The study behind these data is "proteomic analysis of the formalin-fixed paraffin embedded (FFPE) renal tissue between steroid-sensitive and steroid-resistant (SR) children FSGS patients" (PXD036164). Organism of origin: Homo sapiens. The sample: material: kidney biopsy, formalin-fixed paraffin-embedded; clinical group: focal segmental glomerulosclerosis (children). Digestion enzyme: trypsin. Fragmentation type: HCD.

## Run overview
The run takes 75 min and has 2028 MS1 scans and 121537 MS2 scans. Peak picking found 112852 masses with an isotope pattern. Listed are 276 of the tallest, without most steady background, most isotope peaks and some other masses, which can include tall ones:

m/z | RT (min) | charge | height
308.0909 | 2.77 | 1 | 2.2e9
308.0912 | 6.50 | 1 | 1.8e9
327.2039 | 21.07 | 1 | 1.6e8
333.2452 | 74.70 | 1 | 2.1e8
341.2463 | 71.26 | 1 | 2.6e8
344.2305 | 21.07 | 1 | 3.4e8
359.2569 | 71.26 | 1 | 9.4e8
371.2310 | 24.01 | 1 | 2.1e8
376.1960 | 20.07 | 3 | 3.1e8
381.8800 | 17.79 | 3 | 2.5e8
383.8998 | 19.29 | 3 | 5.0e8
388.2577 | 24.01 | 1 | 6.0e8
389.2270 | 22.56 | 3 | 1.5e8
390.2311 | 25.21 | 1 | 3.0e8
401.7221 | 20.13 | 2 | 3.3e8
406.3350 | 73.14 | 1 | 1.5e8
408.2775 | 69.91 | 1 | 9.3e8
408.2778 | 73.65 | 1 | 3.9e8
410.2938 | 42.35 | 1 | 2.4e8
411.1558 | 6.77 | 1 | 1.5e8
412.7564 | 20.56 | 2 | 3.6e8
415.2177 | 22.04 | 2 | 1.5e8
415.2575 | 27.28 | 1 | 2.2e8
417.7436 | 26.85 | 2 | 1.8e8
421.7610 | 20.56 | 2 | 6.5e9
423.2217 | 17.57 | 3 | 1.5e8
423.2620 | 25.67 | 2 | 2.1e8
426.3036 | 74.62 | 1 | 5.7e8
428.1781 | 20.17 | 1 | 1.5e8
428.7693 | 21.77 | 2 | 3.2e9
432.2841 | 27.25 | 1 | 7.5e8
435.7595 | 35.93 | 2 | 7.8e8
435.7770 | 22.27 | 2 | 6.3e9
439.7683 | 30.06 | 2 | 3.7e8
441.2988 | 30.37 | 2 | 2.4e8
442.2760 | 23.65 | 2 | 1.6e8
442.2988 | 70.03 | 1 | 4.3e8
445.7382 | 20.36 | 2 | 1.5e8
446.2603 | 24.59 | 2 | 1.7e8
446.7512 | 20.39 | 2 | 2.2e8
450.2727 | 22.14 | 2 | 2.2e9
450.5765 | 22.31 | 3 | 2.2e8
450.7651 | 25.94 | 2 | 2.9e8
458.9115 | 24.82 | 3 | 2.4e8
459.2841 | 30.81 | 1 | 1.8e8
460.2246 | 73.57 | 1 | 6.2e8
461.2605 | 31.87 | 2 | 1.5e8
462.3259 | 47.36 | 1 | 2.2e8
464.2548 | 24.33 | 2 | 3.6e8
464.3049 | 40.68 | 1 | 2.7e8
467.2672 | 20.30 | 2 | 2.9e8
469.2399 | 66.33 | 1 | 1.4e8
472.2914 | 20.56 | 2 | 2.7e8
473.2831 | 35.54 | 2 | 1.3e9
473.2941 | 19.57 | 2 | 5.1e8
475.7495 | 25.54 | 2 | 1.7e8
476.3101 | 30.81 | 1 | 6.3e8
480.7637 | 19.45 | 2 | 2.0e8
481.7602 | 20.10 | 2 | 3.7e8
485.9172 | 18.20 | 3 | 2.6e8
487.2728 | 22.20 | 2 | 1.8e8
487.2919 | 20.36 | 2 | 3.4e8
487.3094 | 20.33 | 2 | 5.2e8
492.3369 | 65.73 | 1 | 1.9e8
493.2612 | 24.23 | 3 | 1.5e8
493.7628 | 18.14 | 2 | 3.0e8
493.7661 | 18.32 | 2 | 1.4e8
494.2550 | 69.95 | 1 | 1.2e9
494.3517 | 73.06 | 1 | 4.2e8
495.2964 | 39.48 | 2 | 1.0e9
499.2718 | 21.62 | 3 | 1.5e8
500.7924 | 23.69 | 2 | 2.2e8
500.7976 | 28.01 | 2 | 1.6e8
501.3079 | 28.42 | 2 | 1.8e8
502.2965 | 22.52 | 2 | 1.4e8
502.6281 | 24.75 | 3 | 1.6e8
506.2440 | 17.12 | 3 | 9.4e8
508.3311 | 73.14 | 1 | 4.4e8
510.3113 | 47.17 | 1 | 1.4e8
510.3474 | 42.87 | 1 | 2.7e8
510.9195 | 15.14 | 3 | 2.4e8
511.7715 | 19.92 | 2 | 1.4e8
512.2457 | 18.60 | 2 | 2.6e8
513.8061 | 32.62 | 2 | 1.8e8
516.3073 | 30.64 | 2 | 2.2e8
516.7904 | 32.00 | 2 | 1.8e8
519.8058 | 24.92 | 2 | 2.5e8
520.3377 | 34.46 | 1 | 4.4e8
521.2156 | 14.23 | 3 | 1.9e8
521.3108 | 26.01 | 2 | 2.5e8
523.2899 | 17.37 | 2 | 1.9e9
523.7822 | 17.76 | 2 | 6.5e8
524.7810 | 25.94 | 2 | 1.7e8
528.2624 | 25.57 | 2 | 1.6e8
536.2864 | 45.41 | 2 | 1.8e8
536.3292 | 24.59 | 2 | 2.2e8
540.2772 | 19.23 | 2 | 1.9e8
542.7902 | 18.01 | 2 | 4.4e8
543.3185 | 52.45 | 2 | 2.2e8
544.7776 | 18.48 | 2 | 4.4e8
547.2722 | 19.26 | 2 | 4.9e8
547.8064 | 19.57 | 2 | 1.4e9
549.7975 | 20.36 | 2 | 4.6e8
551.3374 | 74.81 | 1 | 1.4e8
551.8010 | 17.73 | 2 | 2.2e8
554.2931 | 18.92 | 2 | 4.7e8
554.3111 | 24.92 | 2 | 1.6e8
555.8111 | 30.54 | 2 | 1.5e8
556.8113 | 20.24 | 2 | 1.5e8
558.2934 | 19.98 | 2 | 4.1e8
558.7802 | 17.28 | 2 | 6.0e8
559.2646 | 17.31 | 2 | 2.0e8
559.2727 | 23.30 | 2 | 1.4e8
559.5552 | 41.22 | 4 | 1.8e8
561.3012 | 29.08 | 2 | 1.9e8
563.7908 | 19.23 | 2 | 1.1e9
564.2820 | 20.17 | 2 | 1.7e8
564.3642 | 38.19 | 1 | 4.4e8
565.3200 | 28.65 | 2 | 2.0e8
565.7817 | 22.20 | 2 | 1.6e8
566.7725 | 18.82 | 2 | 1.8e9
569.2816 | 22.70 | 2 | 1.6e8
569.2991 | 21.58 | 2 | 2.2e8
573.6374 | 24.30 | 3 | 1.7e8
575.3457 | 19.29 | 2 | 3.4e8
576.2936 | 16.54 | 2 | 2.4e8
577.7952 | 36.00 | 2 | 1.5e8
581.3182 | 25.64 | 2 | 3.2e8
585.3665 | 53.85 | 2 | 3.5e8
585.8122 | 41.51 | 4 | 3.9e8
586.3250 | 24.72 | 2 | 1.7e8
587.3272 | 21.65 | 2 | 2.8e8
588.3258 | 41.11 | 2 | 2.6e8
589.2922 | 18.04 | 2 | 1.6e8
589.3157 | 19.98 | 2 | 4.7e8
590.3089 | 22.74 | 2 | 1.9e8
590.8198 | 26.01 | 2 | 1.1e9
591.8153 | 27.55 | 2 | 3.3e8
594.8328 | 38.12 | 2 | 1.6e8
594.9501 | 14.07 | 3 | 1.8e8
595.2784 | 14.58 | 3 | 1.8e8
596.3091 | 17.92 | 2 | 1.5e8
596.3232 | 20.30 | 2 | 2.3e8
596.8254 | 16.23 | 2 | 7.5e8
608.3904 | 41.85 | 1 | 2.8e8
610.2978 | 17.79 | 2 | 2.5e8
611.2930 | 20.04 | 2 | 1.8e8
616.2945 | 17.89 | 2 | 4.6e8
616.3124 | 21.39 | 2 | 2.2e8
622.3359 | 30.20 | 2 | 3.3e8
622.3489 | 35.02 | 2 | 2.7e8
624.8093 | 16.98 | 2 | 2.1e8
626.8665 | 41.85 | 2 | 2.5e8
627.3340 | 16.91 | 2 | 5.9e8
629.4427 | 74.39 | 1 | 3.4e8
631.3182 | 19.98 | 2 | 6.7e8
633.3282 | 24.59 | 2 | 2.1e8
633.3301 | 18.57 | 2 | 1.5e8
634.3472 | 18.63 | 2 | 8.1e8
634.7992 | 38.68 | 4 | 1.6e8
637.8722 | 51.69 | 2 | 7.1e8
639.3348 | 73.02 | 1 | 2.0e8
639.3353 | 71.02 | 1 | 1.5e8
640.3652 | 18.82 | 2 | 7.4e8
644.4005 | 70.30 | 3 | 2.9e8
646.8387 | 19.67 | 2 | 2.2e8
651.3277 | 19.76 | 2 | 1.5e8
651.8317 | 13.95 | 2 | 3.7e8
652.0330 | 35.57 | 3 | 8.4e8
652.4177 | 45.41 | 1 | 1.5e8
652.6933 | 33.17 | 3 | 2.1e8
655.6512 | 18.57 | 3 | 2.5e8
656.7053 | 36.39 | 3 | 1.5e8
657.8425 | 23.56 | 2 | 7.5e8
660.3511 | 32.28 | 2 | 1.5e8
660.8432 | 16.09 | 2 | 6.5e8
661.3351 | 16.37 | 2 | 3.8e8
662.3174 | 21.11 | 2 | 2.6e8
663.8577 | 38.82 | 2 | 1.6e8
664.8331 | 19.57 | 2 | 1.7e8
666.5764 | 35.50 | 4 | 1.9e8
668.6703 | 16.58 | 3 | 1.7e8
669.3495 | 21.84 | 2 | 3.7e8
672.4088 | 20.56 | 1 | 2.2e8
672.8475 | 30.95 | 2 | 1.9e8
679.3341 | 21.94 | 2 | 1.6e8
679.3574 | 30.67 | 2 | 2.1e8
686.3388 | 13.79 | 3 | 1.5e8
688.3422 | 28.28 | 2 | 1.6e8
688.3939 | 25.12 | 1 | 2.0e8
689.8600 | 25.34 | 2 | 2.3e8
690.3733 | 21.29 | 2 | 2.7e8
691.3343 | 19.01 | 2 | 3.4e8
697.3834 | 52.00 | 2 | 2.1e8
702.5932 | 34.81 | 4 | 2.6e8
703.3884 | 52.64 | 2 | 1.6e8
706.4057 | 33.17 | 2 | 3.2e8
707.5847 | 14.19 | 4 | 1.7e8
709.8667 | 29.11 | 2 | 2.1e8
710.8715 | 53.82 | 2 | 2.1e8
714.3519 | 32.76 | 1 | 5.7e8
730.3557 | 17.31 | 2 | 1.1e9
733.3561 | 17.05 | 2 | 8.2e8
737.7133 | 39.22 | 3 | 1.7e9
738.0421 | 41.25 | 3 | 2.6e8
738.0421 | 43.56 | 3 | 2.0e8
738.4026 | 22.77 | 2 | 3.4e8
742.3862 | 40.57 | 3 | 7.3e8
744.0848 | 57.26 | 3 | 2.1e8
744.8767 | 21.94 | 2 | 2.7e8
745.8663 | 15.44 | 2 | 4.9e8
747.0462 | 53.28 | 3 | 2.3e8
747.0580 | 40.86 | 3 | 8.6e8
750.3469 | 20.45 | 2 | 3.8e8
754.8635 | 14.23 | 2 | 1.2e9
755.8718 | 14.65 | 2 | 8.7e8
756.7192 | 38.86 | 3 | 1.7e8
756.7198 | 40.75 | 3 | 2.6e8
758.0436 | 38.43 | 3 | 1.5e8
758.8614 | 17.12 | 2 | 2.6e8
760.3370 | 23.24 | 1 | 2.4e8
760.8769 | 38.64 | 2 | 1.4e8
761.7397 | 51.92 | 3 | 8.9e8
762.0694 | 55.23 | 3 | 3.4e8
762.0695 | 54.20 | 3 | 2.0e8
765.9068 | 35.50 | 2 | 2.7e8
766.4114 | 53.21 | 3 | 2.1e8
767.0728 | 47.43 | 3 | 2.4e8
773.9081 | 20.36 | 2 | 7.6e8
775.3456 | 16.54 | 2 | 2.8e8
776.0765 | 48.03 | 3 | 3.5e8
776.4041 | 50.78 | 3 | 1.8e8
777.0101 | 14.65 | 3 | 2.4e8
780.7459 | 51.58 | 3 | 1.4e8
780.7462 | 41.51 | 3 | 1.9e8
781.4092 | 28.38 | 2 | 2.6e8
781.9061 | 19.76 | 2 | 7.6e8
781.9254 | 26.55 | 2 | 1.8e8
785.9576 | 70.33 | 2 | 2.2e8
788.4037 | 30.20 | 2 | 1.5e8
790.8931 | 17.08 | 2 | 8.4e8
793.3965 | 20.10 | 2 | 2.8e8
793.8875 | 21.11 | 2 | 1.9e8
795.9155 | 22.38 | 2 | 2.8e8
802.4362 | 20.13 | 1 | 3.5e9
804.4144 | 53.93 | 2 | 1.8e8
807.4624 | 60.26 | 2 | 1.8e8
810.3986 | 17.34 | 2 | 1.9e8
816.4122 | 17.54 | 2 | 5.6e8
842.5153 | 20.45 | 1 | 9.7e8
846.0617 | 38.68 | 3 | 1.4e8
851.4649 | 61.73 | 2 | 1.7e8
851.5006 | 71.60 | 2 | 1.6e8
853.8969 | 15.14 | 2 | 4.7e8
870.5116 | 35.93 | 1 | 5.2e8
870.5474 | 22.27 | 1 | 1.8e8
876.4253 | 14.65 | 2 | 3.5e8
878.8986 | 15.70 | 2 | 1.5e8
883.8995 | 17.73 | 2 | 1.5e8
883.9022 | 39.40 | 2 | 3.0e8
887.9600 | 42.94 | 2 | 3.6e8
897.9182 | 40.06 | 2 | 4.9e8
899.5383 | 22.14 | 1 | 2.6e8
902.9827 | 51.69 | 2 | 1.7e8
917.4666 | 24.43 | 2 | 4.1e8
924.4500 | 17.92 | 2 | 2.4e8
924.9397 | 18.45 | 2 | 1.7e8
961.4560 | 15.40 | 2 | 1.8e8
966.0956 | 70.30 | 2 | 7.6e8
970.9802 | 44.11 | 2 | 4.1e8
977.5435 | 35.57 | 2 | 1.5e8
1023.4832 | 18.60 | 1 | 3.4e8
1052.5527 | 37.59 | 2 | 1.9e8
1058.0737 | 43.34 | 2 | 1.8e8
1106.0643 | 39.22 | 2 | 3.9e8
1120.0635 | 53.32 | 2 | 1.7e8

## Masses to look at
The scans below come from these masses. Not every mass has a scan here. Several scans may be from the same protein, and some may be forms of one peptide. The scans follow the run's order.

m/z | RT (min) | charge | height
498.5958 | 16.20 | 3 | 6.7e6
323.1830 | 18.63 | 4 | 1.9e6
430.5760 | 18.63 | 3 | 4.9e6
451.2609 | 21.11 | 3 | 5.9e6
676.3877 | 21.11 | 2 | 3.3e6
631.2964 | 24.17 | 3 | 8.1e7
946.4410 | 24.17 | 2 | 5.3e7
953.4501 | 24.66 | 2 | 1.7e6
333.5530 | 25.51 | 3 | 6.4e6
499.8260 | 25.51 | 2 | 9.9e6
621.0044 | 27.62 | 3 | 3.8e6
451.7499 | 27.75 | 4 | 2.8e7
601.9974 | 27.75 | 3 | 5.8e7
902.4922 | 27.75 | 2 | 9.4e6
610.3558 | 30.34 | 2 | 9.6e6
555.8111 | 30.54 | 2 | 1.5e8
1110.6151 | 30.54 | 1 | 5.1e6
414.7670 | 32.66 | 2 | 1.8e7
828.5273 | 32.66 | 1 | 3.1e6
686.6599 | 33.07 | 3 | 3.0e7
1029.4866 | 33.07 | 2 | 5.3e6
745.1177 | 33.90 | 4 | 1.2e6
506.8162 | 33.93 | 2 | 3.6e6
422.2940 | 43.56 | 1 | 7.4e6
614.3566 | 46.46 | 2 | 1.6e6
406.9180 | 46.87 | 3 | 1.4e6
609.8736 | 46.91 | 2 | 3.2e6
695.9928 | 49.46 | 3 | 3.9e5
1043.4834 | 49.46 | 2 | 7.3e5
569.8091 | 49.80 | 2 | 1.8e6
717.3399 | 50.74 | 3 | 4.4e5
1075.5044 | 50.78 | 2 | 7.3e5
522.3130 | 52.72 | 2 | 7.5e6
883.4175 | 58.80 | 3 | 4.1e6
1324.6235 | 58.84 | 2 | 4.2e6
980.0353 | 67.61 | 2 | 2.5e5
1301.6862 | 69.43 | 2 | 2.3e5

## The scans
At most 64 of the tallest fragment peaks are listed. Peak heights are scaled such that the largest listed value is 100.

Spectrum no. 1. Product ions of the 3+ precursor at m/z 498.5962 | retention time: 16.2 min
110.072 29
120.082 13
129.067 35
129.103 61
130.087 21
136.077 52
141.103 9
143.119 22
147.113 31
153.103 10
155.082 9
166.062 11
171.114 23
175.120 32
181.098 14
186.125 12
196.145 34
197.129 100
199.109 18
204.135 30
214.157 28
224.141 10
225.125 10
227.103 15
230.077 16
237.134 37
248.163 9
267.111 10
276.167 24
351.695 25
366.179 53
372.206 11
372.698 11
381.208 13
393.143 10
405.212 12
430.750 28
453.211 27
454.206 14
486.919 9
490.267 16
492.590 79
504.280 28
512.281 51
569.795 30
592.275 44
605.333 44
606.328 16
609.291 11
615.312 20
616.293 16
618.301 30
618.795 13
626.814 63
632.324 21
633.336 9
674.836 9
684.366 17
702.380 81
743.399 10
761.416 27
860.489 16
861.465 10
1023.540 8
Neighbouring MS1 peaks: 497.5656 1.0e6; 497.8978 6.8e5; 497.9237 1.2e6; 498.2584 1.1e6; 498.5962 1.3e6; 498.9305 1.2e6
Peak assignments: 147.113 y1, 204.135 y2, 490.267 y5, 761.416 y7, 381.208 y7++, 860.489 y8, 430.750 y8++, 1023.540 y9, 512.281 y9++, 569.795 y10++, 626.814 y11++, 129.103 y1-H2O, 130.087 y1-NH3, 186.125 y2-H2O, 743.399 y7-H2O, 372.206 y7-H2O++, 372.698 y7-NH3++, 618.301 y11-NH3++, 674.836 y12-NH3++, 224.141 b2-H2O, 225.125 b2-NH3, 453.211 b4-H2O, 214.157 a2, 492.590 precursor-H2O+++, 393.143 int. NDY, 136.077 imm Y
Peptide call: QINDYVEK[Methyl]GTQGK [medium, 65%]; else QINDYVE[Methyl]KGTQGK [very low, 20%]
From: Alpha-1-antitrypsin (SERPINA1, P01009)

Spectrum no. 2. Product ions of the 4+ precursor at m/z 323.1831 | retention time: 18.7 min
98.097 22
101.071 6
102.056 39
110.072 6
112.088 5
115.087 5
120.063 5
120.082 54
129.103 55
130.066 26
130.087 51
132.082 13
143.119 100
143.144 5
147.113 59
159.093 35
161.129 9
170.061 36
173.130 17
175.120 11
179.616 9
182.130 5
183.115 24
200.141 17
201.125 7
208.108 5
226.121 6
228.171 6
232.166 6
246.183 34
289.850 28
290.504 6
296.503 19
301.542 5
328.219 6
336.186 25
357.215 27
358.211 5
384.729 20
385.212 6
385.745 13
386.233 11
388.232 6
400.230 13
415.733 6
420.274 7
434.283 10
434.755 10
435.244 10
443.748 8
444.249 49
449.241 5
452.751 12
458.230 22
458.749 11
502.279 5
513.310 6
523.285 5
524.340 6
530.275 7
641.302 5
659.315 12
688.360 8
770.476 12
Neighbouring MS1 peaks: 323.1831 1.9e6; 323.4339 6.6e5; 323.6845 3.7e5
Peak assignments: 147.113 y1, 246.183 y2, 388.232 y6++, 452.751 y7++, 200.141 b2, 336.186 b5++, 129.103 y1-H2O, 130.087 y1-NH3, 228.171 y2-H2O, 357.215 y3-H2O, 443.748 y7-H2O++, 182.130 b2-H2O, 183.115 b2-NH3, 449.241 b7-H2O++, 530.275 int. ERPF, 102.056 imm E, 112.088 imm R-NH3, 120.082 imm F, 159.093 imm W
Peptide call: GK[Methyl]WERPFEVK [fairly high, 85%]
From: Alpha-1-antitrypsin (SERPINA1, P01009)

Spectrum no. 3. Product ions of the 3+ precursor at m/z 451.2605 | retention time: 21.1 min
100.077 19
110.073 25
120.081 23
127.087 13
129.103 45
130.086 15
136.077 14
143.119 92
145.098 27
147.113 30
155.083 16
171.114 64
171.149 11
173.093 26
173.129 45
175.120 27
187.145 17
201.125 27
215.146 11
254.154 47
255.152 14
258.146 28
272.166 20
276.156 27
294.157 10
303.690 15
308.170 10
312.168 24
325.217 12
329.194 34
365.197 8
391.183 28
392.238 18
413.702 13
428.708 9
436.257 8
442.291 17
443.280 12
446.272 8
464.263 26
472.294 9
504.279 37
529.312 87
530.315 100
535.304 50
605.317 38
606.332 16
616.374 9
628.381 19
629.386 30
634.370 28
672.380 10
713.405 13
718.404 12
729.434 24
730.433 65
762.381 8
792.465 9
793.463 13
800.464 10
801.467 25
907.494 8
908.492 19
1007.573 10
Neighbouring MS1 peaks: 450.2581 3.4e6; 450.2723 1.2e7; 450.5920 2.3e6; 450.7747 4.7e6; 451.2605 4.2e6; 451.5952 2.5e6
Peak assignments: 147.113 y1, 276.156 y2, 391.183 y3, 605.317 y5, 718.404 y6, 171.114 b2, 308.170 b3, 464.263 b4, 535.304 b5, 634.370 b6, 129.103 y1-H2O, 130.086 y1-NH3, 258.146 y2-H2O, 294.157 y5-H2O++, 730.433 b7-NH3, 472.294 b9-H2O++, 143.119 a2, 365.197 int. HK[Formyl]A, 110.073 imm H
Peptide call: AVHK[Formyl]AVLTIDEK [fairly high, 85%]; else [Formyl]-AVHKAVLTIDEK [very low, 5%]
From: Alpha-1-antitrypsin (SERPINA1, P01009)

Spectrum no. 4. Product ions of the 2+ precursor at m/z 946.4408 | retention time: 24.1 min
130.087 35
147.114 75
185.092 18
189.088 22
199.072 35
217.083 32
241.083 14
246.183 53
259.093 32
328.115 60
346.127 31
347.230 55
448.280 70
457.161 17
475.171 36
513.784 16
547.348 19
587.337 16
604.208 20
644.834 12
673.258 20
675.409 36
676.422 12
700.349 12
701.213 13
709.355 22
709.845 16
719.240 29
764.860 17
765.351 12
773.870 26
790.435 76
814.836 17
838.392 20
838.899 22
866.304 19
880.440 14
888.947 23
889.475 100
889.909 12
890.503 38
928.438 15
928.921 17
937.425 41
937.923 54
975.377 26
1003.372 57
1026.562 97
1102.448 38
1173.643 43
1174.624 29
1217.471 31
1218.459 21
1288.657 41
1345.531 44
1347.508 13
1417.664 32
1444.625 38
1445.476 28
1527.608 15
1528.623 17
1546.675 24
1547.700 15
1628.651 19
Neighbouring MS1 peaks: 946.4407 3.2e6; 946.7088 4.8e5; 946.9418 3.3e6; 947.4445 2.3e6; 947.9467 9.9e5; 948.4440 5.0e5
Peak assignments: 147.114 y1, 246.183 y2, 347.230 y3, 448.280 y4, 547.348 y5, 675.409 y6, 790.435 y7, 1026.562 y9, 513.784 y9++, 1173.643 y10, 1288.657 y11, 644.834 y11++, 709.355 y12++, 773.870 y13++, 838.392 y14++, 217.083 b2, 346.127 b3, 475.171 b4, 604.208 b5, 719.240 b6, 866.304 b7, 1003.372 b8, 1102.448 b9, 1217.471 b10, 1345.531 b11, 673.258 b11++, 130.087 y1-NH3, 700.349 y12-H2O++, 764.860 y13-H2O++, 765.351 y13-NH3++, 199.072 b2-H2O, 328.115 b3-H2O, 457.161 b4-H2O, 1527.608 b13-H2O, 1528.623 b13-NH3, 814.836 b14-H2O++, 189.088 a2, 975.377 a8, 937.425 precursor-H2O++, 937.923 precursor-NH3++, 241.083 int. EE-H2O, 259.093 int. EE, 838.899 y14++ 13C
Peptide call: DTEEEDFHVDQVTTVK [high, 99%]
From: Alpha-1-antitrypsin (SERPINA1, P01009)

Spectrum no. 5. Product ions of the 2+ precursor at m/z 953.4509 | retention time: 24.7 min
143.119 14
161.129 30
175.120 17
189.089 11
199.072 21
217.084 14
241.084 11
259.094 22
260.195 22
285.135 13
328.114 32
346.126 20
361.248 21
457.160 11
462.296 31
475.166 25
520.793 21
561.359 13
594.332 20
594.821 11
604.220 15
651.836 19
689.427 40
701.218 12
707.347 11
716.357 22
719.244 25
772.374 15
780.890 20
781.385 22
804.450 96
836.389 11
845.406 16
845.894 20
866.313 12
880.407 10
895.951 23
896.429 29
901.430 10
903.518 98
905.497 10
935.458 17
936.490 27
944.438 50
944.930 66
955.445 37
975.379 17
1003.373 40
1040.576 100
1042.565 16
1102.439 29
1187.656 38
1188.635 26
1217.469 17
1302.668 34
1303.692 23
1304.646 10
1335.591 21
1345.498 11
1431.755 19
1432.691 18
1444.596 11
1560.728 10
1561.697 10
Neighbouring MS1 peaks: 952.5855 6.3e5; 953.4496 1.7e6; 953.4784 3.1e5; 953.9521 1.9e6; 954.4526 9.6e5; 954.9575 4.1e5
Peak assignments: none
Peptide call: unidentified

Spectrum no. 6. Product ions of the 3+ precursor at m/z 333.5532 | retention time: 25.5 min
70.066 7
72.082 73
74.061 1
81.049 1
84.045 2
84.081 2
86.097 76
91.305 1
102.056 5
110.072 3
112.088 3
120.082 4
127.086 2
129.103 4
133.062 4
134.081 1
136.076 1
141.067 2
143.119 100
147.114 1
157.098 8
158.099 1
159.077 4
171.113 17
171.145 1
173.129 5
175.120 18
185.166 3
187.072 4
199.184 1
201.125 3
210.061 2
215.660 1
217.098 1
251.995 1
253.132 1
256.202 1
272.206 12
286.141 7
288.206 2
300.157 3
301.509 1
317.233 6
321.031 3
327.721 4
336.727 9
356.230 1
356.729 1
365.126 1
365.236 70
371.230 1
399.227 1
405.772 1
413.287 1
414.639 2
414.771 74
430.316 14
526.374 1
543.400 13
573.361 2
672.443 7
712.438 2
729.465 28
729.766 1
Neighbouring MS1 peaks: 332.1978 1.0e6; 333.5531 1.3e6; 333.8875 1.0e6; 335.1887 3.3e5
Peak assignments: 175.120 y1, 317.233 y2, 430.316 y3, 215.660 y3++, 543.400 y4, 272.206 y4++, 672.443 y5, 336.727 y5++, 729.465 y6, 365.236 y6++, 414.771 y7++, 171.113 b2, 413.287 y3-NH3, 526.374 y4-NH3, 327.721 y5-H2O++, 712.438 y6-NH3, 356.230 y6-H2O++, 143.119 a2, 129.103 int. VG-CO, 157.098 int. VG, 159.077 int. GE-CO, 187.072 int. GE, 256.202 int. IK[Methyl], 286.141 int. VGE, 300.157 int. GEI, 399.227 int. LVGE, 72.082 imm V, 84.045 imm E-H2O, 86.097 imm L/I, 102.056 imm E, 112.088 imm R-NH3
Peptide call: GLVGEIIK[Methyl]R [fairly high, 90%]
From: Nucleoside diphosphate kinase B (NME2, P22392) (or a close relative)

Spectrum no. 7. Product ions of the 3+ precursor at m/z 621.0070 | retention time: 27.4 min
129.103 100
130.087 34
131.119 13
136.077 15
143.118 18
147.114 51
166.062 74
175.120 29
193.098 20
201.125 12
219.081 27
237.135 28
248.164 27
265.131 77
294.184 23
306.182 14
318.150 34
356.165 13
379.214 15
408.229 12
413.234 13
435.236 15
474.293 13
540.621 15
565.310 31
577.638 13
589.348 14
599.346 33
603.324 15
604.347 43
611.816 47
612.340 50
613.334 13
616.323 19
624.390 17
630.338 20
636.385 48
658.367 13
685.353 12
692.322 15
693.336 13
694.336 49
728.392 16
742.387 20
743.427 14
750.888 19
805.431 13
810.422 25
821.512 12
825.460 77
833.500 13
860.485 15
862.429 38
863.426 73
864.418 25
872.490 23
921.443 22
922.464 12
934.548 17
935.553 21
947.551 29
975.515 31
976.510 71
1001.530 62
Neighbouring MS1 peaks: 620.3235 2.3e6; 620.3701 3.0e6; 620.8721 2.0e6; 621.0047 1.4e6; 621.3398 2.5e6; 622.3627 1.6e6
Peak assignments: 147.114 y1, 248.164 y2, 589.348 y5, 685.353 y11++, 810.422 y13++, 540.621 y13+++, 379.214 b3, 864.418 b7, 694.336 b11++, 750.888 b12++, 129.103 y1-H2O, 130.087 y1-NH3, 611.816 y10-H2O++, 603.324 b5-H2O
Peptide call: LQHLENELTH[Carbamidomethyl]DIITK [low, 45%]; else LQHLENE[Carbamidomethyl]LTHDIITK [very low, 15%]; else LQHLE[Carbamidomethyl]NELTHDIITK [very low, 10%]
From: Alpha-1-antitrypsin (SERPINA1, P01009), if the peptide is right

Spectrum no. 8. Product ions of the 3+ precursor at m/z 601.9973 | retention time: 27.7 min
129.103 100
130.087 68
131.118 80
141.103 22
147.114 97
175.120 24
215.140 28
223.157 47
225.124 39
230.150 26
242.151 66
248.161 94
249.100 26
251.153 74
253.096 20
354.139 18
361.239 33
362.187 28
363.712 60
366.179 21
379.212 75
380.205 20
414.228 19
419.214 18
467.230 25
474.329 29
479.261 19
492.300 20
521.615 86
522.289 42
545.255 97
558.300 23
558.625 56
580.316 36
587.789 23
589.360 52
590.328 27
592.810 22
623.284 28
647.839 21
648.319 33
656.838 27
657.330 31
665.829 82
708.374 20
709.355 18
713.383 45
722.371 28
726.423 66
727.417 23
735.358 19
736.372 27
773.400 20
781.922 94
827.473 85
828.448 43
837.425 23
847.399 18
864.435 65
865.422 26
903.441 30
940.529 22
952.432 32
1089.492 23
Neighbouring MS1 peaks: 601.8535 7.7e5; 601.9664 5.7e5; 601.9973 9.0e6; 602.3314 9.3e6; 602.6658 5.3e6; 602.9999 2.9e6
Peak assignments: 147.114 y1, 248.161 y2, 361.239 y3, 474.329 y4, 589.360 y5, 726.423 y6, 363.712 y6++, 827.473 y7, 414.228 y7++, 940.529 y8, 656.838 y11++, 713.383 y12++, 781.922 y13++, 521.615 y13+++, 242.151 b2, 379.212 b3, 492.300 b4, 864.435 b7, 665.829 b11++, 722.371 b12++, 129.103 y1-H2O, 130.087 y1-NH3, 230.150 y2-H2O, 647.839 y11-H2O++, 648.319 y11-NH3++, 773.400 y13-NH3++, 837.425 y14-NH3++, 225.124 b2-NH3, 362.187 b3-NH3, 847.399 b7-NH3, 215.140 int. LT, 223.157 int. HL-CO, 251.153 int. HL, 253.096 int. HD, 366.179 int. HDI, 467.230 int. LTHD
Peptide call: LQHLENELTHDIITK [high, 99%]
From: Alpha-1-antitrypsin (SERPINA1, P01009)

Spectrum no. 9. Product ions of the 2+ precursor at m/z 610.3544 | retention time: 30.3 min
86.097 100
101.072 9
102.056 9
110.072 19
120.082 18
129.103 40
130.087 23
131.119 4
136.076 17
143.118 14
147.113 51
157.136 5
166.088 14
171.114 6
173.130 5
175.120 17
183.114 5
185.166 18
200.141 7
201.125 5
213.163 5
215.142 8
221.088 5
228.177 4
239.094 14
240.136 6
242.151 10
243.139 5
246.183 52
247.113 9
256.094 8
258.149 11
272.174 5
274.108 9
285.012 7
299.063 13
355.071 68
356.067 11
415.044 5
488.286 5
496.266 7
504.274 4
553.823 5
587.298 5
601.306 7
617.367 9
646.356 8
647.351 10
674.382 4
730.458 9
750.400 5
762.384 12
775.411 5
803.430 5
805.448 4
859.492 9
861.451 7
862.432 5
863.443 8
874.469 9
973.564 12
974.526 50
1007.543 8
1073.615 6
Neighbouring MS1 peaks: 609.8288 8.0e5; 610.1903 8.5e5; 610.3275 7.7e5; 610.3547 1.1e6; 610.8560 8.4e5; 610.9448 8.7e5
Peak assignments: 147.113 y1, 246.183 y2, 750.400 y6, 1007.543 y8, 504.274 y8++, 213.163 b2, 617.367 b5, 730.458 b6, 859.492 b7, 974.526 b8, 129.103 y1-H2O, 130.087 y1-NH3, 185.166 a2, 86.097 imm L/I, 102.056 imm E, 120.082 imm F
Peptide call: LVDK[Methyl]FLEDVK [medium, 75%]; else LVD[Methyl]KFLEDVK [very low, 15%]
From: Alpha-1-antitrypsin (SERPINA1, P01009)

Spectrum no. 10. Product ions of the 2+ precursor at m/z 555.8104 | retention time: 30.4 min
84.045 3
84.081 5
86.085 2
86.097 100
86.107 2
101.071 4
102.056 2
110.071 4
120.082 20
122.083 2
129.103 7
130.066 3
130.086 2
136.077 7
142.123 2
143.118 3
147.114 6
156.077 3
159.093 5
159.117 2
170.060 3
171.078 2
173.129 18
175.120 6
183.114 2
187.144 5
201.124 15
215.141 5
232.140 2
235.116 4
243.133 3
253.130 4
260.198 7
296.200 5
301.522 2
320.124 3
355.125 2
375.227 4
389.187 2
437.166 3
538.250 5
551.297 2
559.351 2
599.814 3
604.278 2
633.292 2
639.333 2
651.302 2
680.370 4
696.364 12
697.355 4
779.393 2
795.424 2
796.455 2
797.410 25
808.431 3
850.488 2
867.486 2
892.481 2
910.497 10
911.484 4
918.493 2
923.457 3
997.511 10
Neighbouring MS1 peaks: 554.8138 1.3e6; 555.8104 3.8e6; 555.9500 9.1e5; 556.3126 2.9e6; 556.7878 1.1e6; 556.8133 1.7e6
Peak assignments: 147.114 y1, 260.198 y2, 375.227 y3, 639.333 y5, 696.364 y6, 797.410 y7, 910.497 y8, 997.511 y9, 201.124 b2, 129.103 y1-H2O, 130.086 y1-NH3, 779.393 y7-H2O, 892.481 y8-H2O, 183.114 b2-H2O, 296.200 b3-H2O, 173.129 a2, 187.144 int. IT-CO, 215.141 int. IT, 84.081 imm K-NH3, 86.097 imm L/I, 136.077 imm Y
Peptide call: LSITGTYDLK [high, 99%]
From: Alpha-1-antitrypsin (SERPINA1, P01009)

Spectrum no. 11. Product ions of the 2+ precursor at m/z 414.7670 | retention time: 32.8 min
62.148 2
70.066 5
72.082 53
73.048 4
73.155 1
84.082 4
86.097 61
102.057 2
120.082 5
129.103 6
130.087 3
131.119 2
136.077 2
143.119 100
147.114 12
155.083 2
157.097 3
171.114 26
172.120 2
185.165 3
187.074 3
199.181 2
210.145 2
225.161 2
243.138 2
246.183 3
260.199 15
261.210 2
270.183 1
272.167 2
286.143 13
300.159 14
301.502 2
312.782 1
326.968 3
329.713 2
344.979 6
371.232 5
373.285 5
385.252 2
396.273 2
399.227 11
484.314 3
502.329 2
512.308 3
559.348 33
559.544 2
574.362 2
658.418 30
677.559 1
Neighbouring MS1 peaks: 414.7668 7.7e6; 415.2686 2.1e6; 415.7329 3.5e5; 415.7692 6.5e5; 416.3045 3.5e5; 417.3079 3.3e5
Relative to scan 6, the neutral mass is about 170.12 Da lighter. Recurring here: scan 6's b2. Moved by the same mass: that scan's y2 to 147.114 (y1 here), y3 to 260.199 (y2 here), y4 to 373.285 (y3 here), y5 to 502.329 (y4 here), y6 to 559.348 (y5 here).
Peak assignments: 147.114 y1, 260.199 y2, 373.285 y3, 502.329 y4, 559.348 y5, 658.418 y6, 329.713 y6++, 171.114 b2, 270.183 b3, 129.103 y1-H2O, 130.087 y1-NH3, 484.314 y4-H2O, 143.119 a2, 157.097 int. VG, 187.074 int. GE, 243.138 int. EI, 286.143 int. VGE, 300.159 int. GEI, 399.227 int. LVGE, 72.082 imm V, 84.082 imm K-NH3, 86.097 imm L/I, 102.057 imm E
Peptide call: GLVGEIIK [high, 99%]
From: Nucleoside diphosphate kinase B (NME2, P22392) (or a close relative)

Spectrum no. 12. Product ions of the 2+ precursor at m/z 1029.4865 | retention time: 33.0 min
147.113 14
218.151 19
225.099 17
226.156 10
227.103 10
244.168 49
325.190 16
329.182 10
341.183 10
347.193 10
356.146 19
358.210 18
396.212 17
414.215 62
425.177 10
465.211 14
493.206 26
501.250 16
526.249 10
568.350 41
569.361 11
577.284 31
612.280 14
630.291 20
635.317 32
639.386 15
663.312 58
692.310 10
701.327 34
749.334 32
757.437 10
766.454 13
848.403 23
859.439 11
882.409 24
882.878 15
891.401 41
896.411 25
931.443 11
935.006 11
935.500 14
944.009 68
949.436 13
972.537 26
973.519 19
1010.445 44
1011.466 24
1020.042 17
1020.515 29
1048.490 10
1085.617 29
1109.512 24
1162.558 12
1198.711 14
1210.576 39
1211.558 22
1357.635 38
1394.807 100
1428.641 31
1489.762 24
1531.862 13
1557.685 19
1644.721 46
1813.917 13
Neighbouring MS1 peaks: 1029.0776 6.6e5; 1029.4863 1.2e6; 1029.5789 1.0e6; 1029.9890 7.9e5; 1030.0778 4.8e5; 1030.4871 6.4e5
Peak assignments: 147.113 y1, 218.151 y2, 347.193 y3, 577.284 y5, 692.310 y6, 749.334 y7, 896.411 y8, 1010.445 y9, 1109.512 y10, 1210.576 y11, 1357.635 y12, 1428.641 y13, 1557.685 y14, 1644.721 y15, 891.401 y16++, 414.215 b3, 501.250 b4, 630.291 b5, 701.327 b6, 848.403 b7, 949.436 b8, 1048.490 b9, 1162.558 b10, 329.182 y3-H2O, 882.409 y16-H2O++, 882.878 y16-NH3++, 612.280 b5-H2O, 931.443 b8-H2O, 1020.515 a9, 225.099 int. HS, 425.177 int. HSEA
Peptide call: LYHSEAFTVNFGDTEEAK [high, 99%]
From: Alpha-1-antitrypsin (SERPINA1, P01009)

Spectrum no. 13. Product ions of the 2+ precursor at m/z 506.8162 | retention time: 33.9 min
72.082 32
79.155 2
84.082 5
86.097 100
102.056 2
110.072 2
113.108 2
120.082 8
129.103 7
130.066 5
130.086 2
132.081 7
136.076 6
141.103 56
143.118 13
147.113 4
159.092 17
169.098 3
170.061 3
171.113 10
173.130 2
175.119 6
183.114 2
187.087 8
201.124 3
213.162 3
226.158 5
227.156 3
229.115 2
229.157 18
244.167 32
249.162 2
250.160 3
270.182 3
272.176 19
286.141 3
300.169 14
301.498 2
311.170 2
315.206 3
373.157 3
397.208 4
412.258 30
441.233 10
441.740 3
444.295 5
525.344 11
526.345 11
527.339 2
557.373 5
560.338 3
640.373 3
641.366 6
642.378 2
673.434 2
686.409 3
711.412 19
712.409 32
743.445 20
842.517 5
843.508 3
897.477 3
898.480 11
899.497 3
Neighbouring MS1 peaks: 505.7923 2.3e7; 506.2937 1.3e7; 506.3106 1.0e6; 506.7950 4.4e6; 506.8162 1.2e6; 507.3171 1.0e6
Against scan 6, the neutral mass is about 13.98 Da heavier. The peaks in common include that scan's b2 and y1. Shifted by that mass: that scan's y3 to 444.295, y4 to 557.373, y6 to 743.445.
Peak assignments: 175.119 y1, 444.295 y3, 557.373 y4, 743.445 y6, 842.517 y7, 171.113 b2, 270.182 b3, 143.118 a2, 286.141 int. VGE, 72.082 imm V, 86.097 imm L/I, 102.056 imm E
Peptide call: GLVGEIIK[Formyl]R [medium, 75%]
From: Nucleoside diphosphate kinase B (NME2, P22392) (or a close relative), if the peptide is right

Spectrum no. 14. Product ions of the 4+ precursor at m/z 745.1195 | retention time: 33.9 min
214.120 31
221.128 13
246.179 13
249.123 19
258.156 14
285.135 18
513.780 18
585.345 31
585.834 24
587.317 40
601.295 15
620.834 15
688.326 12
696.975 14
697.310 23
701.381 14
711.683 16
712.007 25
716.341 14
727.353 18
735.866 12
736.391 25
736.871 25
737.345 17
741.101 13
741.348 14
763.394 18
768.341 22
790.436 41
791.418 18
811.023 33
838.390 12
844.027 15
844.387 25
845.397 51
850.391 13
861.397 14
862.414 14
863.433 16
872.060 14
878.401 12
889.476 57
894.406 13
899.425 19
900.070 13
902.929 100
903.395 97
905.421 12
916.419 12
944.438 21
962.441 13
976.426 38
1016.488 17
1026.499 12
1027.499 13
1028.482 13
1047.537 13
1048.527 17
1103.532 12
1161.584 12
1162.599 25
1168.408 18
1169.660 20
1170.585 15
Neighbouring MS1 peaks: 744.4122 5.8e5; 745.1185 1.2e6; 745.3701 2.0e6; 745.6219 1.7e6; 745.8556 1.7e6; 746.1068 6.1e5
Compared with scan 4, the neutral mass is about 1085.58 Da heavier. The peaks in common include scan 4's y2, y7, y9++ and y14++.
Peak assignments: 246.179 y2, 790.436 y7, 889.476 y8, 513.780 y9++, 587.317 y10++, 838.390 y14++, 711.683 y18+++, 716.341 b5, 845.397 b6, 601.295 b9++, 976.426 b15++, 696.975 b16+++, 768.341 b18+++, 811.023 b19+++, 944.438 b23+++, 894.406 b14-NH3++, 697.310 b16+++ 13C
Peptide call: WERPFEVK[Methyl]DTEEEDFHVDQVTTVK [low, 60%]; else WERPFEVKD[Methyl]TEEEDFHVDQVTTVK [very low, 15%]
From: Alpha-1-antitrypsin (SERPINA1, P01009), if the peptide is right

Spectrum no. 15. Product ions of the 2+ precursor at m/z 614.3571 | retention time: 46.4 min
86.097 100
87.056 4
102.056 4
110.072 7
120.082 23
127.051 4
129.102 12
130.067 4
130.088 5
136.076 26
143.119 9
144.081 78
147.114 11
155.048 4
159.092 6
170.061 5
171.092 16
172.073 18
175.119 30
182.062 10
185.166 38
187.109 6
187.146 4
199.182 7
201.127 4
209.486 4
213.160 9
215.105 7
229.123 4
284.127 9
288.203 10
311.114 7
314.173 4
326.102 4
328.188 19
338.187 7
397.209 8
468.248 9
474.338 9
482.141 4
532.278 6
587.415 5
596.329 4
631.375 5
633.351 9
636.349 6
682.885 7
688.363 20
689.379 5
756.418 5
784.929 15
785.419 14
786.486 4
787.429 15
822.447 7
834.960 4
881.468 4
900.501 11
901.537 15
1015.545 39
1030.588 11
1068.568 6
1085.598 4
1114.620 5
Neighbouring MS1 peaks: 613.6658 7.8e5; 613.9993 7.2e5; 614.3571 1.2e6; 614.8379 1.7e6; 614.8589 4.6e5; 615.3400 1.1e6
Peak assignments: 175.119 y1, 532.278 y4, 688.363 y5, 787.429 y6, 1015.545 y8, 1114.620 y9, 213.160 b2, 328.188 b3, 185.166 a2, 86.097 imm L/I, 102.056 imm E
Peptide call: IVDLVK[Formyl]ELDR [fairly high, 90%]
From: Alpha-1-antitrypsin (SERPINA1, P01009)

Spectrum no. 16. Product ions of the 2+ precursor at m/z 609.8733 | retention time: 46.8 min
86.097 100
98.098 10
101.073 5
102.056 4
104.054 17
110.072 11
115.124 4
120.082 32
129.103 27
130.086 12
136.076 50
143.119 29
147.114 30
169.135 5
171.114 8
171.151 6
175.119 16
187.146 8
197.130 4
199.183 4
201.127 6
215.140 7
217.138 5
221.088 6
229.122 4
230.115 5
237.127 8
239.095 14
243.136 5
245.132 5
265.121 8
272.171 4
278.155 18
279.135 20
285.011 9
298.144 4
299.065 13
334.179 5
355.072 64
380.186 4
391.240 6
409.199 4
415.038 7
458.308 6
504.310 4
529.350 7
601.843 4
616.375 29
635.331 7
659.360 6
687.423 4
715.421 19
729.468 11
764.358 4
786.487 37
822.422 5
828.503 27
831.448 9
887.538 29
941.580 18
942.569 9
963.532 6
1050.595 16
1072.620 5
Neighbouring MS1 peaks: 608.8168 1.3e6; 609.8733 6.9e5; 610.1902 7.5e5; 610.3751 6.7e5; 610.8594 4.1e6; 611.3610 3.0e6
Peak assignments: 147.114 y1, 278.155 y2, 391.240 y3, 963.532 y8, 715.421 b6, 828.503 b7, 941.580 b8, 1072.620 b9, 129.103 y1-H2O, 130.086 y1-NH3, 115.124 a1, 687.423 a6, 86.097 imm L/I, 104.054 imm M
Peptide call: K[Methyl]LSSWVLLMK [fairly high, 90%]
From: Alpha-1-antitrypsin (SERPINA1, P01009)

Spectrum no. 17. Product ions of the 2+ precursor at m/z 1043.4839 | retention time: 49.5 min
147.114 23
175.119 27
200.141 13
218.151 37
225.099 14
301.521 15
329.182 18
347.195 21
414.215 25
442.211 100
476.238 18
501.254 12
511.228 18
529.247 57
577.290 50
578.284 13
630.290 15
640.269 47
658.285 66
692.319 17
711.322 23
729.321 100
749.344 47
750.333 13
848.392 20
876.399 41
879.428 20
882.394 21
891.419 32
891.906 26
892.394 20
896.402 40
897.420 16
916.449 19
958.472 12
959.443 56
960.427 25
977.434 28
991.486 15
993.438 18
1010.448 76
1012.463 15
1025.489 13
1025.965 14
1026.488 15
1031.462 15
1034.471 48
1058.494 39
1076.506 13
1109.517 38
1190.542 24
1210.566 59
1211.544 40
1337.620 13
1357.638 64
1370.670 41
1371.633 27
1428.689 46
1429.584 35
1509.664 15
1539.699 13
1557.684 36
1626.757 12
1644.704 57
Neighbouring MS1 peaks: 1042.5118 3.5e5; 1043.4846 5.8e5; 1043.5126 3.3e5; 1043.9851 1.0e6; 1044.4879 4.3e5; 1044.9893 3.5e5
Relative to scan 12, this peptide measures about 27.99 Da heavier. The peaks in common include that scan's y7, y8, y9, y10, y11, y12, y14 and y16++. Moved by the same mass: that scan's b3 to 442.211, b4 to 529.247, b5 to 658.285, b6 to 729.321, b7 to 876.399.
Peak assignments: 147.114 y1, 218.151 y2, 347.195 y3, 476.238 y4, 577.290 y5, 692.319 y6, 749.344 y7, 896.402 y8, 1010.448 y9, 1109.517 y10, 1210.566 y11, 1357.638 y12, 1428.689 y13, 1557.684 y14, 891.419 y16++, 442.211 b3, 529.247 b4, 658.285 b5, 729.321 b6, 876.399 b7, 977.434 b8, 1076.506 b9, 1190.542 b10, 1337.620 b11, 1509.664 b13, 200.141 y2-H2O, 329.182 y3-H2O, 993.438 y9-NH3, 1539.699 y14-H2O, 1626.757 y15-H2O, 882.394 y16-H2O++, 511.228 b4-H2O, 640.269 b5-H2O, 711.322 b6-H2O, 959.443 b8-H2O, 1058.494 b9-H2O, 414.215 a3, 630.290 a5, 1034.471 precursor-H2O++, 225.099 int. HS
Peptide call: [Formyl]-LYHSEAFTVNFGDTEEAK [fairly high, 90%]
From: Alpha-1-antitrypsin (SERPINA1, P01009)

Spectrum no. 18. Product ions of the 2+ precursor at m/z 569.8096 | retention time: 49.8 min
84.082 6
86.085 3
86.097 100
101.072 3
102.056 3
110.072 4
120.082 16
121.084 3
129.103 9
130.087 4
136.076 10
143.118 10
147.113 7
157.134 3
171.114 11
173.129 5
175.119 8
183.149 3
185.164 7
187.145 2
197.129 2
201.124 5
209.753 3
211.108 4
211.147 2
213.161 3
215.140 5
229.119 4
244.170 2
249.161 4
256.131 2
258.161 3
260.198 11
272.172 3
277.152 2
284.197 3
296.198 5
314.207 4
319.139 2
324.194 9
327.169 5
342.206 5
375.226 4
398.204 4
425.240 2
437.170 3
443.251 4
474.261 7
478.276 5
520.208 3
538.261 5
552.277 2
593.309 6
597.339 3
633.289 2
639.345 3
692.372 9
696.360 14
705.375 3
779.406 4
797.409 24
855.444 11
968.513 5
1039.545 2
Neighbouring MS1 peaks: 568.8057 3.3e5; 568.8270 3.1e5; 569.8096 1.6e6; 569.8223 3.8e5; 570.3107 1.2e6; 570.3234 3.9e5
Against scan 10, the neutral mass is about 28.00 Da heavier. The peaks in common include that scan's y1, y2, y3, y6 and y7. Moved by the same mass: that scan's b2 to 229.119.
Peak assignments: 147.113 y1, 260.198 y2, 375.226 y3, 696.360 y6, 797.409 y7, 229.119 b2, 342.206 b3, 443.251 b4, 129.103 y1-H2O, 130.087 y1-NH3, 211.108 b2-H2O, 324.194 b3-H2O, 425.240 b4-H2O, 201.124 a2, 314.207 a3, 187.145 int. IT-CO, 197.129 int. IT-H2O, 215.140 int. IT, 437.170 int. GTYD, 84.082 imm K-NH3, 86.097 imm L/I, 136.076 imm Y
Peptide call: [Formyl]-LSITGTYDLK [fairly high, 85%]
From: Alpha-1-antitrypsin (SERPINA1, P01009)

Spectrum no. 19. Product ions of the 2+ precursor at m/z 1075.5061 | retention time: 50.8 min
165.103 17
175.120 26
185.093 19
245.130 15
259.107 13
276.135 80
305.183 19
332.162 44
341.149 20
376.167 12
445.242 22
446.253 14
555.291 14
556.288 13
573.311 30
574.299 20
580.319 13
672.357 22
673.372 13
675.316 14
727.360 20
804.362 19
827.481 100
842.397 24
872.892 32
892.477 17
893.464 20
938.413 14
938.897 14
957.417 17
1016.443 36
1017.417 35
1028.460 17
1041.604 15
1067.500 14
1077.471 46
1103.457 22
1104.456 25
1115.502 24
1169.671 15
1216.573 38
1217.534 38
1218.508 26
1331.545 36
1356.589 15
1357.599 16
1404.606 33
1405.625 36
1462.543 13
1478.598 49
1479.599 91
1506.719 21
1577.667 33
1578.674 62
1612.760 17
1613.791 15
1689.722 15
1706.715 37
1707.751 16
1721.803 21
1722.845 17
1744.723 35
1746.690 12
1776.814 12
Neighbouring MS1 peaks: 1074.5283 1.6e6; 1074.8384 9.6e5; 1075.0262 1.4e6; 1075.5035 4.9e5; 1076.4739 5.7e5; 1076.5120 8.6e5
Peak assignments: 175.120 y1, 675.316 y5, 804.362 y6, 1016.443 y8, 1103.457 y9, 1331.545 y11, 1478.598 y12, 1577.667 y13, 185.093 b2, 332.162 b3, 445.242 b4, 573.311 b5, 555.291 b5-H2O, 1104.456 y9 13C
Peptide call: SPFLQVFNNSPDESSYYR [high, 99%]
From: Protein transport protein Sec23B (SEC23B, Q15437)

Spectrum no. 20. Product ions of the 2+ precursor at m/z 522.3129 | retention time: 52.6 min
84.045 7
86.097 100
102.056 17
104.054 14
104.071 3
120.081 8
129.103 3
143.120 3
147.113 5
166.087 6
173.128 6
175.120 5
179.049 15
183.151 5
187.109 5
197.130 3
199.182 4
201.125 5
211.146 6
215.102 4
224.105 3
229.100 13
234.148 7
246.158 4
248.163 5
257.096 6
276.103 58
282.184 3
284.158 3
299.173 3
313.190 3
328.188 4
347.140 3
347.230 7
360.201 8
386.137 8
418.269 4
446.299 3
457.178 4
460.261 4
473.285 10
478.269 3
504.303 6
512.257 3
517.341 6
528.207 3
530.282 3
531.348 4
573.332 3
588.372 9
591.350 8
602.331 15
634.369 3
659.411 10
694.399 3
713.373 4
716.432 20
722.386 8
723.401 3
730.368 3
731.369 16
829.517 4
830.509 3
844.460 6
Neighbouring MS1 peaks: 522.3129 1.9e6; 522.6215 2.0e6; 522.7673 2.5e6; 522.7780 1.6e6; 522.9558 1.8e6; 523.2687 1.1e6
Peak assignments: 147.113 y1, 248.163 y2, 418.269 y4, 531.348 y5, 659.411 y6, 716.432 y7, 829.517 y8, 215.102 b2, 328.188 b3, 129.103 y1-H2O, 187.109 a2, 299.173 int. LGQ, 84.045 imm Q-NH3, 86.097 imm L/I
Peptide call: [Formyl]-SVLGQLGITK [medium, 70%]
From: Alpha-1-antitrypsin (SERPINA1, P01009), if the peptide is right

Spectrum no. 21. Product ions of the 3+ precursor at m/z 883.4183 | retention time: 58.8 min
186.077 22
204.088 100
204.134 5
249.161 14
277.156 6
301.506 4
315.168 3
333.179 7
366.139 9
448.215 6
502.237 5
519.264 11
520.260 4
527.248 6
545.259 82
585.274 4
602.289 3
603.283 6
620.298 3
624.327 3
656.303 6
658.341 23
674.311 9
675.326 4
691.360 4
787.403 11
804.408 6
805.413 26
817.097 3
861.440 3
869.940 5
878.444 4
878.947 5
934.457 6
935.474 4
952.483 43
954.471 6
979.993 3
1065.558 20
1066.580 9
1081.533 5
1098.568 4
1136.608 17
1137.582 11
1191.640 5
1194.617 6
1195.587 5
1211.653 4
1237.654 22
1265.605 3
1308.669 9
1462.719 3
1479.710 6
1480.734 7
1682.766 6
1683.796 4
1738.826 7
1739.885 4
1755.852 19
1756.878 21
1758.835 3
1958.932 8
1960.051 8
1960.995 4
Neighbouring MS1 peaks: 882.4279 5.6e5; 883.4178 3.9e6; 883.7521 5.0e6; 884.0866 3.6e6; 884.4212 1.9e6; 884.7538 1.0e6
Peak assignments: 204.134 y2, 333.179 y3, 545.259 y5, 658.341 y6, 805.413 y7, 952.483 y8, 1065.558 y9, 1136.608 y10, 1237.654 y11, 1308.669 y12, 277.156 b2, 448.215 b4, 519.264 b5, 620.298 b6, 1098.568 b10, 1211.653 b11, 315.168 y3-H2O, 527.248 y5-H2O, 1462.719 y14-NH3, 502.237 b5-NH3, 602.289 b6-H2O, 603.283 b6-NH3, 674.311 b7-NH3, 787.403 b8-NH3, 934.457 b9-NH3, 1081.533 b10-NH3, 1194.617 b11-NH3, 249.161 a2, 186.077 HexNAc-H2O, 204.088 HexNAc, 366.139 HexHexNAc, 878.444 Y0++, 979.993 Y1++, 878.947 Y0++ 13C
Peptide call: YLGNATAIFFLPDEGK, glycosylated (about 892 Da of glycan, composition uncertain) [fairly high, 90%]
From: Alpha-1-antitrypsin (SERPINA1, P01009)

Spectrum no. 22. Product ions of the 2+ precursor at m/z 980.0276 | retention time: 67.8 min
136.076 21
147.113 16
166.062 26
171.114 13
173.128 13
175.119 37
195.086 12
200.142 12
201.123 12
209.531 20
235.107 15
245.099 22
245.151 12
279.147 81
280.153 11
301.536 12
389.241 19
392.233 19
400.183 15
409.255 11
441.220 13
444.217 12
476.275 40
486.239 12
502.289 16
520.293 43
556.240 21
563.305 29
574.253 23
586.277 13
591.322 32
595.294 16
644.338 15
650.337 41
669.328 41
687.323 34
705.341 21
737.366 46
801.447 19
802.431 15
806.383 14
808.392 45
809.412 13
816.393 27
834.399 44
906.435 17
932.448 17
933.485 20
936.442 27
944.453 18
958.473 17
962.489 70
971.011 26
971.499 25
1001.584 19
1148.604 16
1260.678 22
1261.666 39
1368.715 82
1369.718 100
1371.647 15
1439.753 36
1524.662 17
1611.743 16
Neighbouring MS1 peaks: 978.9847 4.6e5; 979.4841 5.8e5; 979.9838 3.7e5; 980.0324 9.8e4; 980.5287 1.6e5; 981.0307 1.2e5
Peak assignments: 175.119 y1, 1368.715 y12, 1439.753 y13, 166.062 b1, 279.147 b2, 392.233 b3, 520.293 b4, 591.322 b5, 971.011 precursor-H2O++, 971.499 precursor-NH3++, 1369.718 y12 13C
Peptide call: [Formyl]-HLLQAPLDDAQEILQAR [very low, 25%]
From: Protein transport protein Sec23B (SEC23B, Q15437), if the peptide is right

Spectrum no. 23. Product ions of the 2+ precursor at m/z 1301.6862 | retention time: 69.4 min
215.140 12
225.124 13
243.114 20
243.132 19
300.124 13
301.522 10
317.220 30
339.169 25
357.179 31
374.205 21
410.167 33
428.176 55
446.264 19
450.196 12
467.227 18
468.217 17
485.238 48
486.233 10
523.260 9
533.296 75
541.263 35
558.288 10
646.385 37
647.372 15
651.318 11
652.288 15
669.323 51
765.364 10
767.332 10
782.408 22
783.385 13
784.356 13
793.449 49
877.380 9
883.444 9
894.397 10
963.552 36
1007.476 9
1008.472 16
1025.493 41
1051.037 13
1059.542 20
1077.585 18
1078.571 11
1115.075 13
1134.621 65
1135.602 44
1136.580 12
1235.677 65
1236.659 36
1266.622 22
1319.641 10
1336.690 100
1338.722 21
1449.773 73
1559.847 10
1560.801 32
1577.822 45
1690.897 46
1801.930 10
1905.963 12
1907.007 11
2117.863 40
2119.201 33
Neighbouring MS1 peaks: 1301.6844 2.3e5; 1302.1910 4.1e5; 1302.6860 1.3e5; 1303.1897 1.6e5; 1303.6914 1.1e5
Peak assignments: 317.220 y3, 446.264 y4, 533.296 y5, 646.385 y6, 793.449 y7, 963.552 y9, 1077.585 y10, 1134.621 y11, 1235.677 y12, 1336.690 y13, 1449.773 y14, 1059.542 y20++, 243.132 b2, 357.179 b3, 485.238 b4, 784.356 b7, 1025.493 b9, 1266.622 b11, 1559.847 y15-H2O, 1560.801 y15-NH3, 1051.037 y20-NH3++, 1115.075 y21-NH3++, 225.124 b2-H2O, 339.169 b3-H2O, 467.227 b4-H2O, 468.217 b4-NH3, 767.332 b7-NH3, 894.397 b8-H2O, 1007.476 b9-H2O, 1008.472 b9-NH3, 215.140 a2, 428.176 int. QPDS, 541.263 int. PDSQL, 669.323 int. PDSQLQ
Peptide call: [Formyl]-TLNQPDSQLQLTTGNGLFLSEGLK [medium, 80%]; else T[Formyl]LNQPDSQLQLTTGNGLFLSEGLK [very low, 5%]
From: Alpha-1-antitrypsin (SERPINA1, P01009)

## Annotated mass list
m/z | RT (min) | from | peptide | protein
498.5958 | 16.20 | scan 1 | QINDYVEK[Methyl]GTQGK (site uncertain) | SERPINA1
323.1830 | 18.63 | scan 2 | GK[Methyl]WERPFEVK | SERPINA1
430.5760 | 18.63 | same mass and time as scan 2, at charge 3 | GK[Methyl]WERPFEVK | SERPINA1
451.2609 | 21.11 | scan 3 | AVHK[Formyl]AVLTIDEK (site uncertain) | SERPINA1
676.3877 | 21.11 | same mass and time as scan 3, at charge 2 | AVHK[Formyl]AVLTIDEK (site uncertain) | SERPINA1
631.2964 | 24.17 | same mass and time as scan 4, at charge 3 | DTEEEDFHVDQVTTVK | SERPINA1
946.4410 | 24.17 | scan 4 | DTEEEDFHVDQVTTVK | SERPINA1
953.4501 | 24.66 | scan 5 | unlabelled | -
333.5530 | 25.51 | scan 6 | GLVGEIIK[Methyl]R | NME2 (or a close relative)
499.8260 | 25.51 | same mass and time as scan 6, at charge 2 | GLVGEIIK[Methyl]R | NME2 (or a close relative)
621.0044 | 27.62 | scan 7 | LQHLENELTH[Carbamidomethyl]DIITK (only a guess) | SERPINA1, if the peptide is right
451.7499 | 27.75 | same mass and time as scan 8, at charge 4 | LQHLENELTHDIITK | SERPINA1
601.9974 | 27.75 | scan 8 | LQHLENELTHDIITK | SERPINA1
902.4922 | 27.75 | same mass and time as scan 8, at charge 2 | LQHLENELTHDIITK | SERPINA1
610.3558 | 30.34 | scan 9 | LVDK[Methyl]FLEDVK (site uncertain) | SERPINA1
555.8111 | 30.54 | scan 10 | LSITGTYDLK | SERPINA1
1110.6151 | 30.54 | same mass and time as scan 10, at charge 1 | LSITGTYDLK | SERPINA1
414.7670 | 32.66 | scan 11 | GLVGEIIK | NME2 (or a close relative)
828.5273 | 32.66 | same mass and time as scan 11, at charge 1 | GLVGEIIK | NME2 (or a close relative)
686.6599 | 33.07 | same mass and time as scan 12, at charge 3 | LYHSEAFTVNFGDTEEAK | SERPINA1
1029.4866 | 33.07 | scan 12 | LYHSEAFTVNFGDTEEAK | SERPINA1
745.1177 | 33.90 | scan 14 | WERPFEVK[Methyl]DTEEEDFHVDQVTTVK (uncertain) | SERPINA1, if the peptide is right
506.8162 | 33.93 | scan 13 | GLVGEIIK[Formyl]R (uncertain) | NME2 (or a close relative), if the peptide is right
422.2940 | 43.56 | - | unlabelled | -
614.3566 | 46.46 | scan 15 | IVDLVK[Formyl]ELDR | SERPINA1
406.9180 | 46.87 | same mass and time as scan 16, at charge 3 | K[Methyl]LSSWVLLMK | SERPINA1
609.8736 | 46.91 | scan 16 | K[Methyl]LSSWVLLMK | SERPINA1
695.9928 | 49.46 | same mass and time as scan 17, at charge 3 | [Formyl]-LYHSEAFTVNFGDTEEAK | SERPINA1
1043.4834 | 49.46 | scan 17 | [Formyl]-LYHSEAFTVNFGDTEEAK | SERPINA1
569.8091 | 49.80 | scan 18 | [Formyl]-LSITGTYDLK | SERPINA1
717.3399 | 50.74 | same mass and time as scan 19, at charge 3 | SPFLQVFNNSPDESSYYR | SEC23B
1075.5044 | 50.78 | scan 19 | SPFLQVFNNSPDESSYYR | SEC23B
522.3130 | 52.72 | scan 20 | [Formyl]-SVLGQLGITK (uncertain) | SERPINA1, if the peptide is right
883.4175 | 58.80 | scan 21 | YLGNATAIFFLPDEGK carrying about 892 Da of N-glycan of unsettled composition | SERPINA1
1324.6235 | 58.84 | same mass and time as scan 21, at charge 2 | YLGNATAIFFLPDEGK plus an N-glycan near 892 Da; its composition is open | SERPINA1
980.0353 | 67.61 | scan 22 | [Formyl]-HLLQAPLDDAQEILQAR (only a guess) | SEC23B, if the peptide is right
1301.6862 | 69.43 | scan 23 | [Formyl]-TLNQPDSQLQLTTGNGLFLSEGLK (site uncertain) | SERPINA1

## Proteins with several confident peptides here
- Scans 1, 2, 3, 4, 8, 9, 10, 12, 15, 16, 17, 18, 21 and 23: 12 peptides of Alpha-1-antitrypsin (SERPINA1, P01009). These scans cover residues 126-159, 161-178, 180-202, 216-241, 258-298, 315-324 and 356-367 of its 418 residues. Scans 7, 14 and 20 may belong here too.
- Scans 6 and 11: 2 peptides of Nucleoside diphosphate kinase B (NME2, P22392). These scans cover residues 19-27 of its 152 residues. Each could also come from a close relative. Scan 13 may belong here too.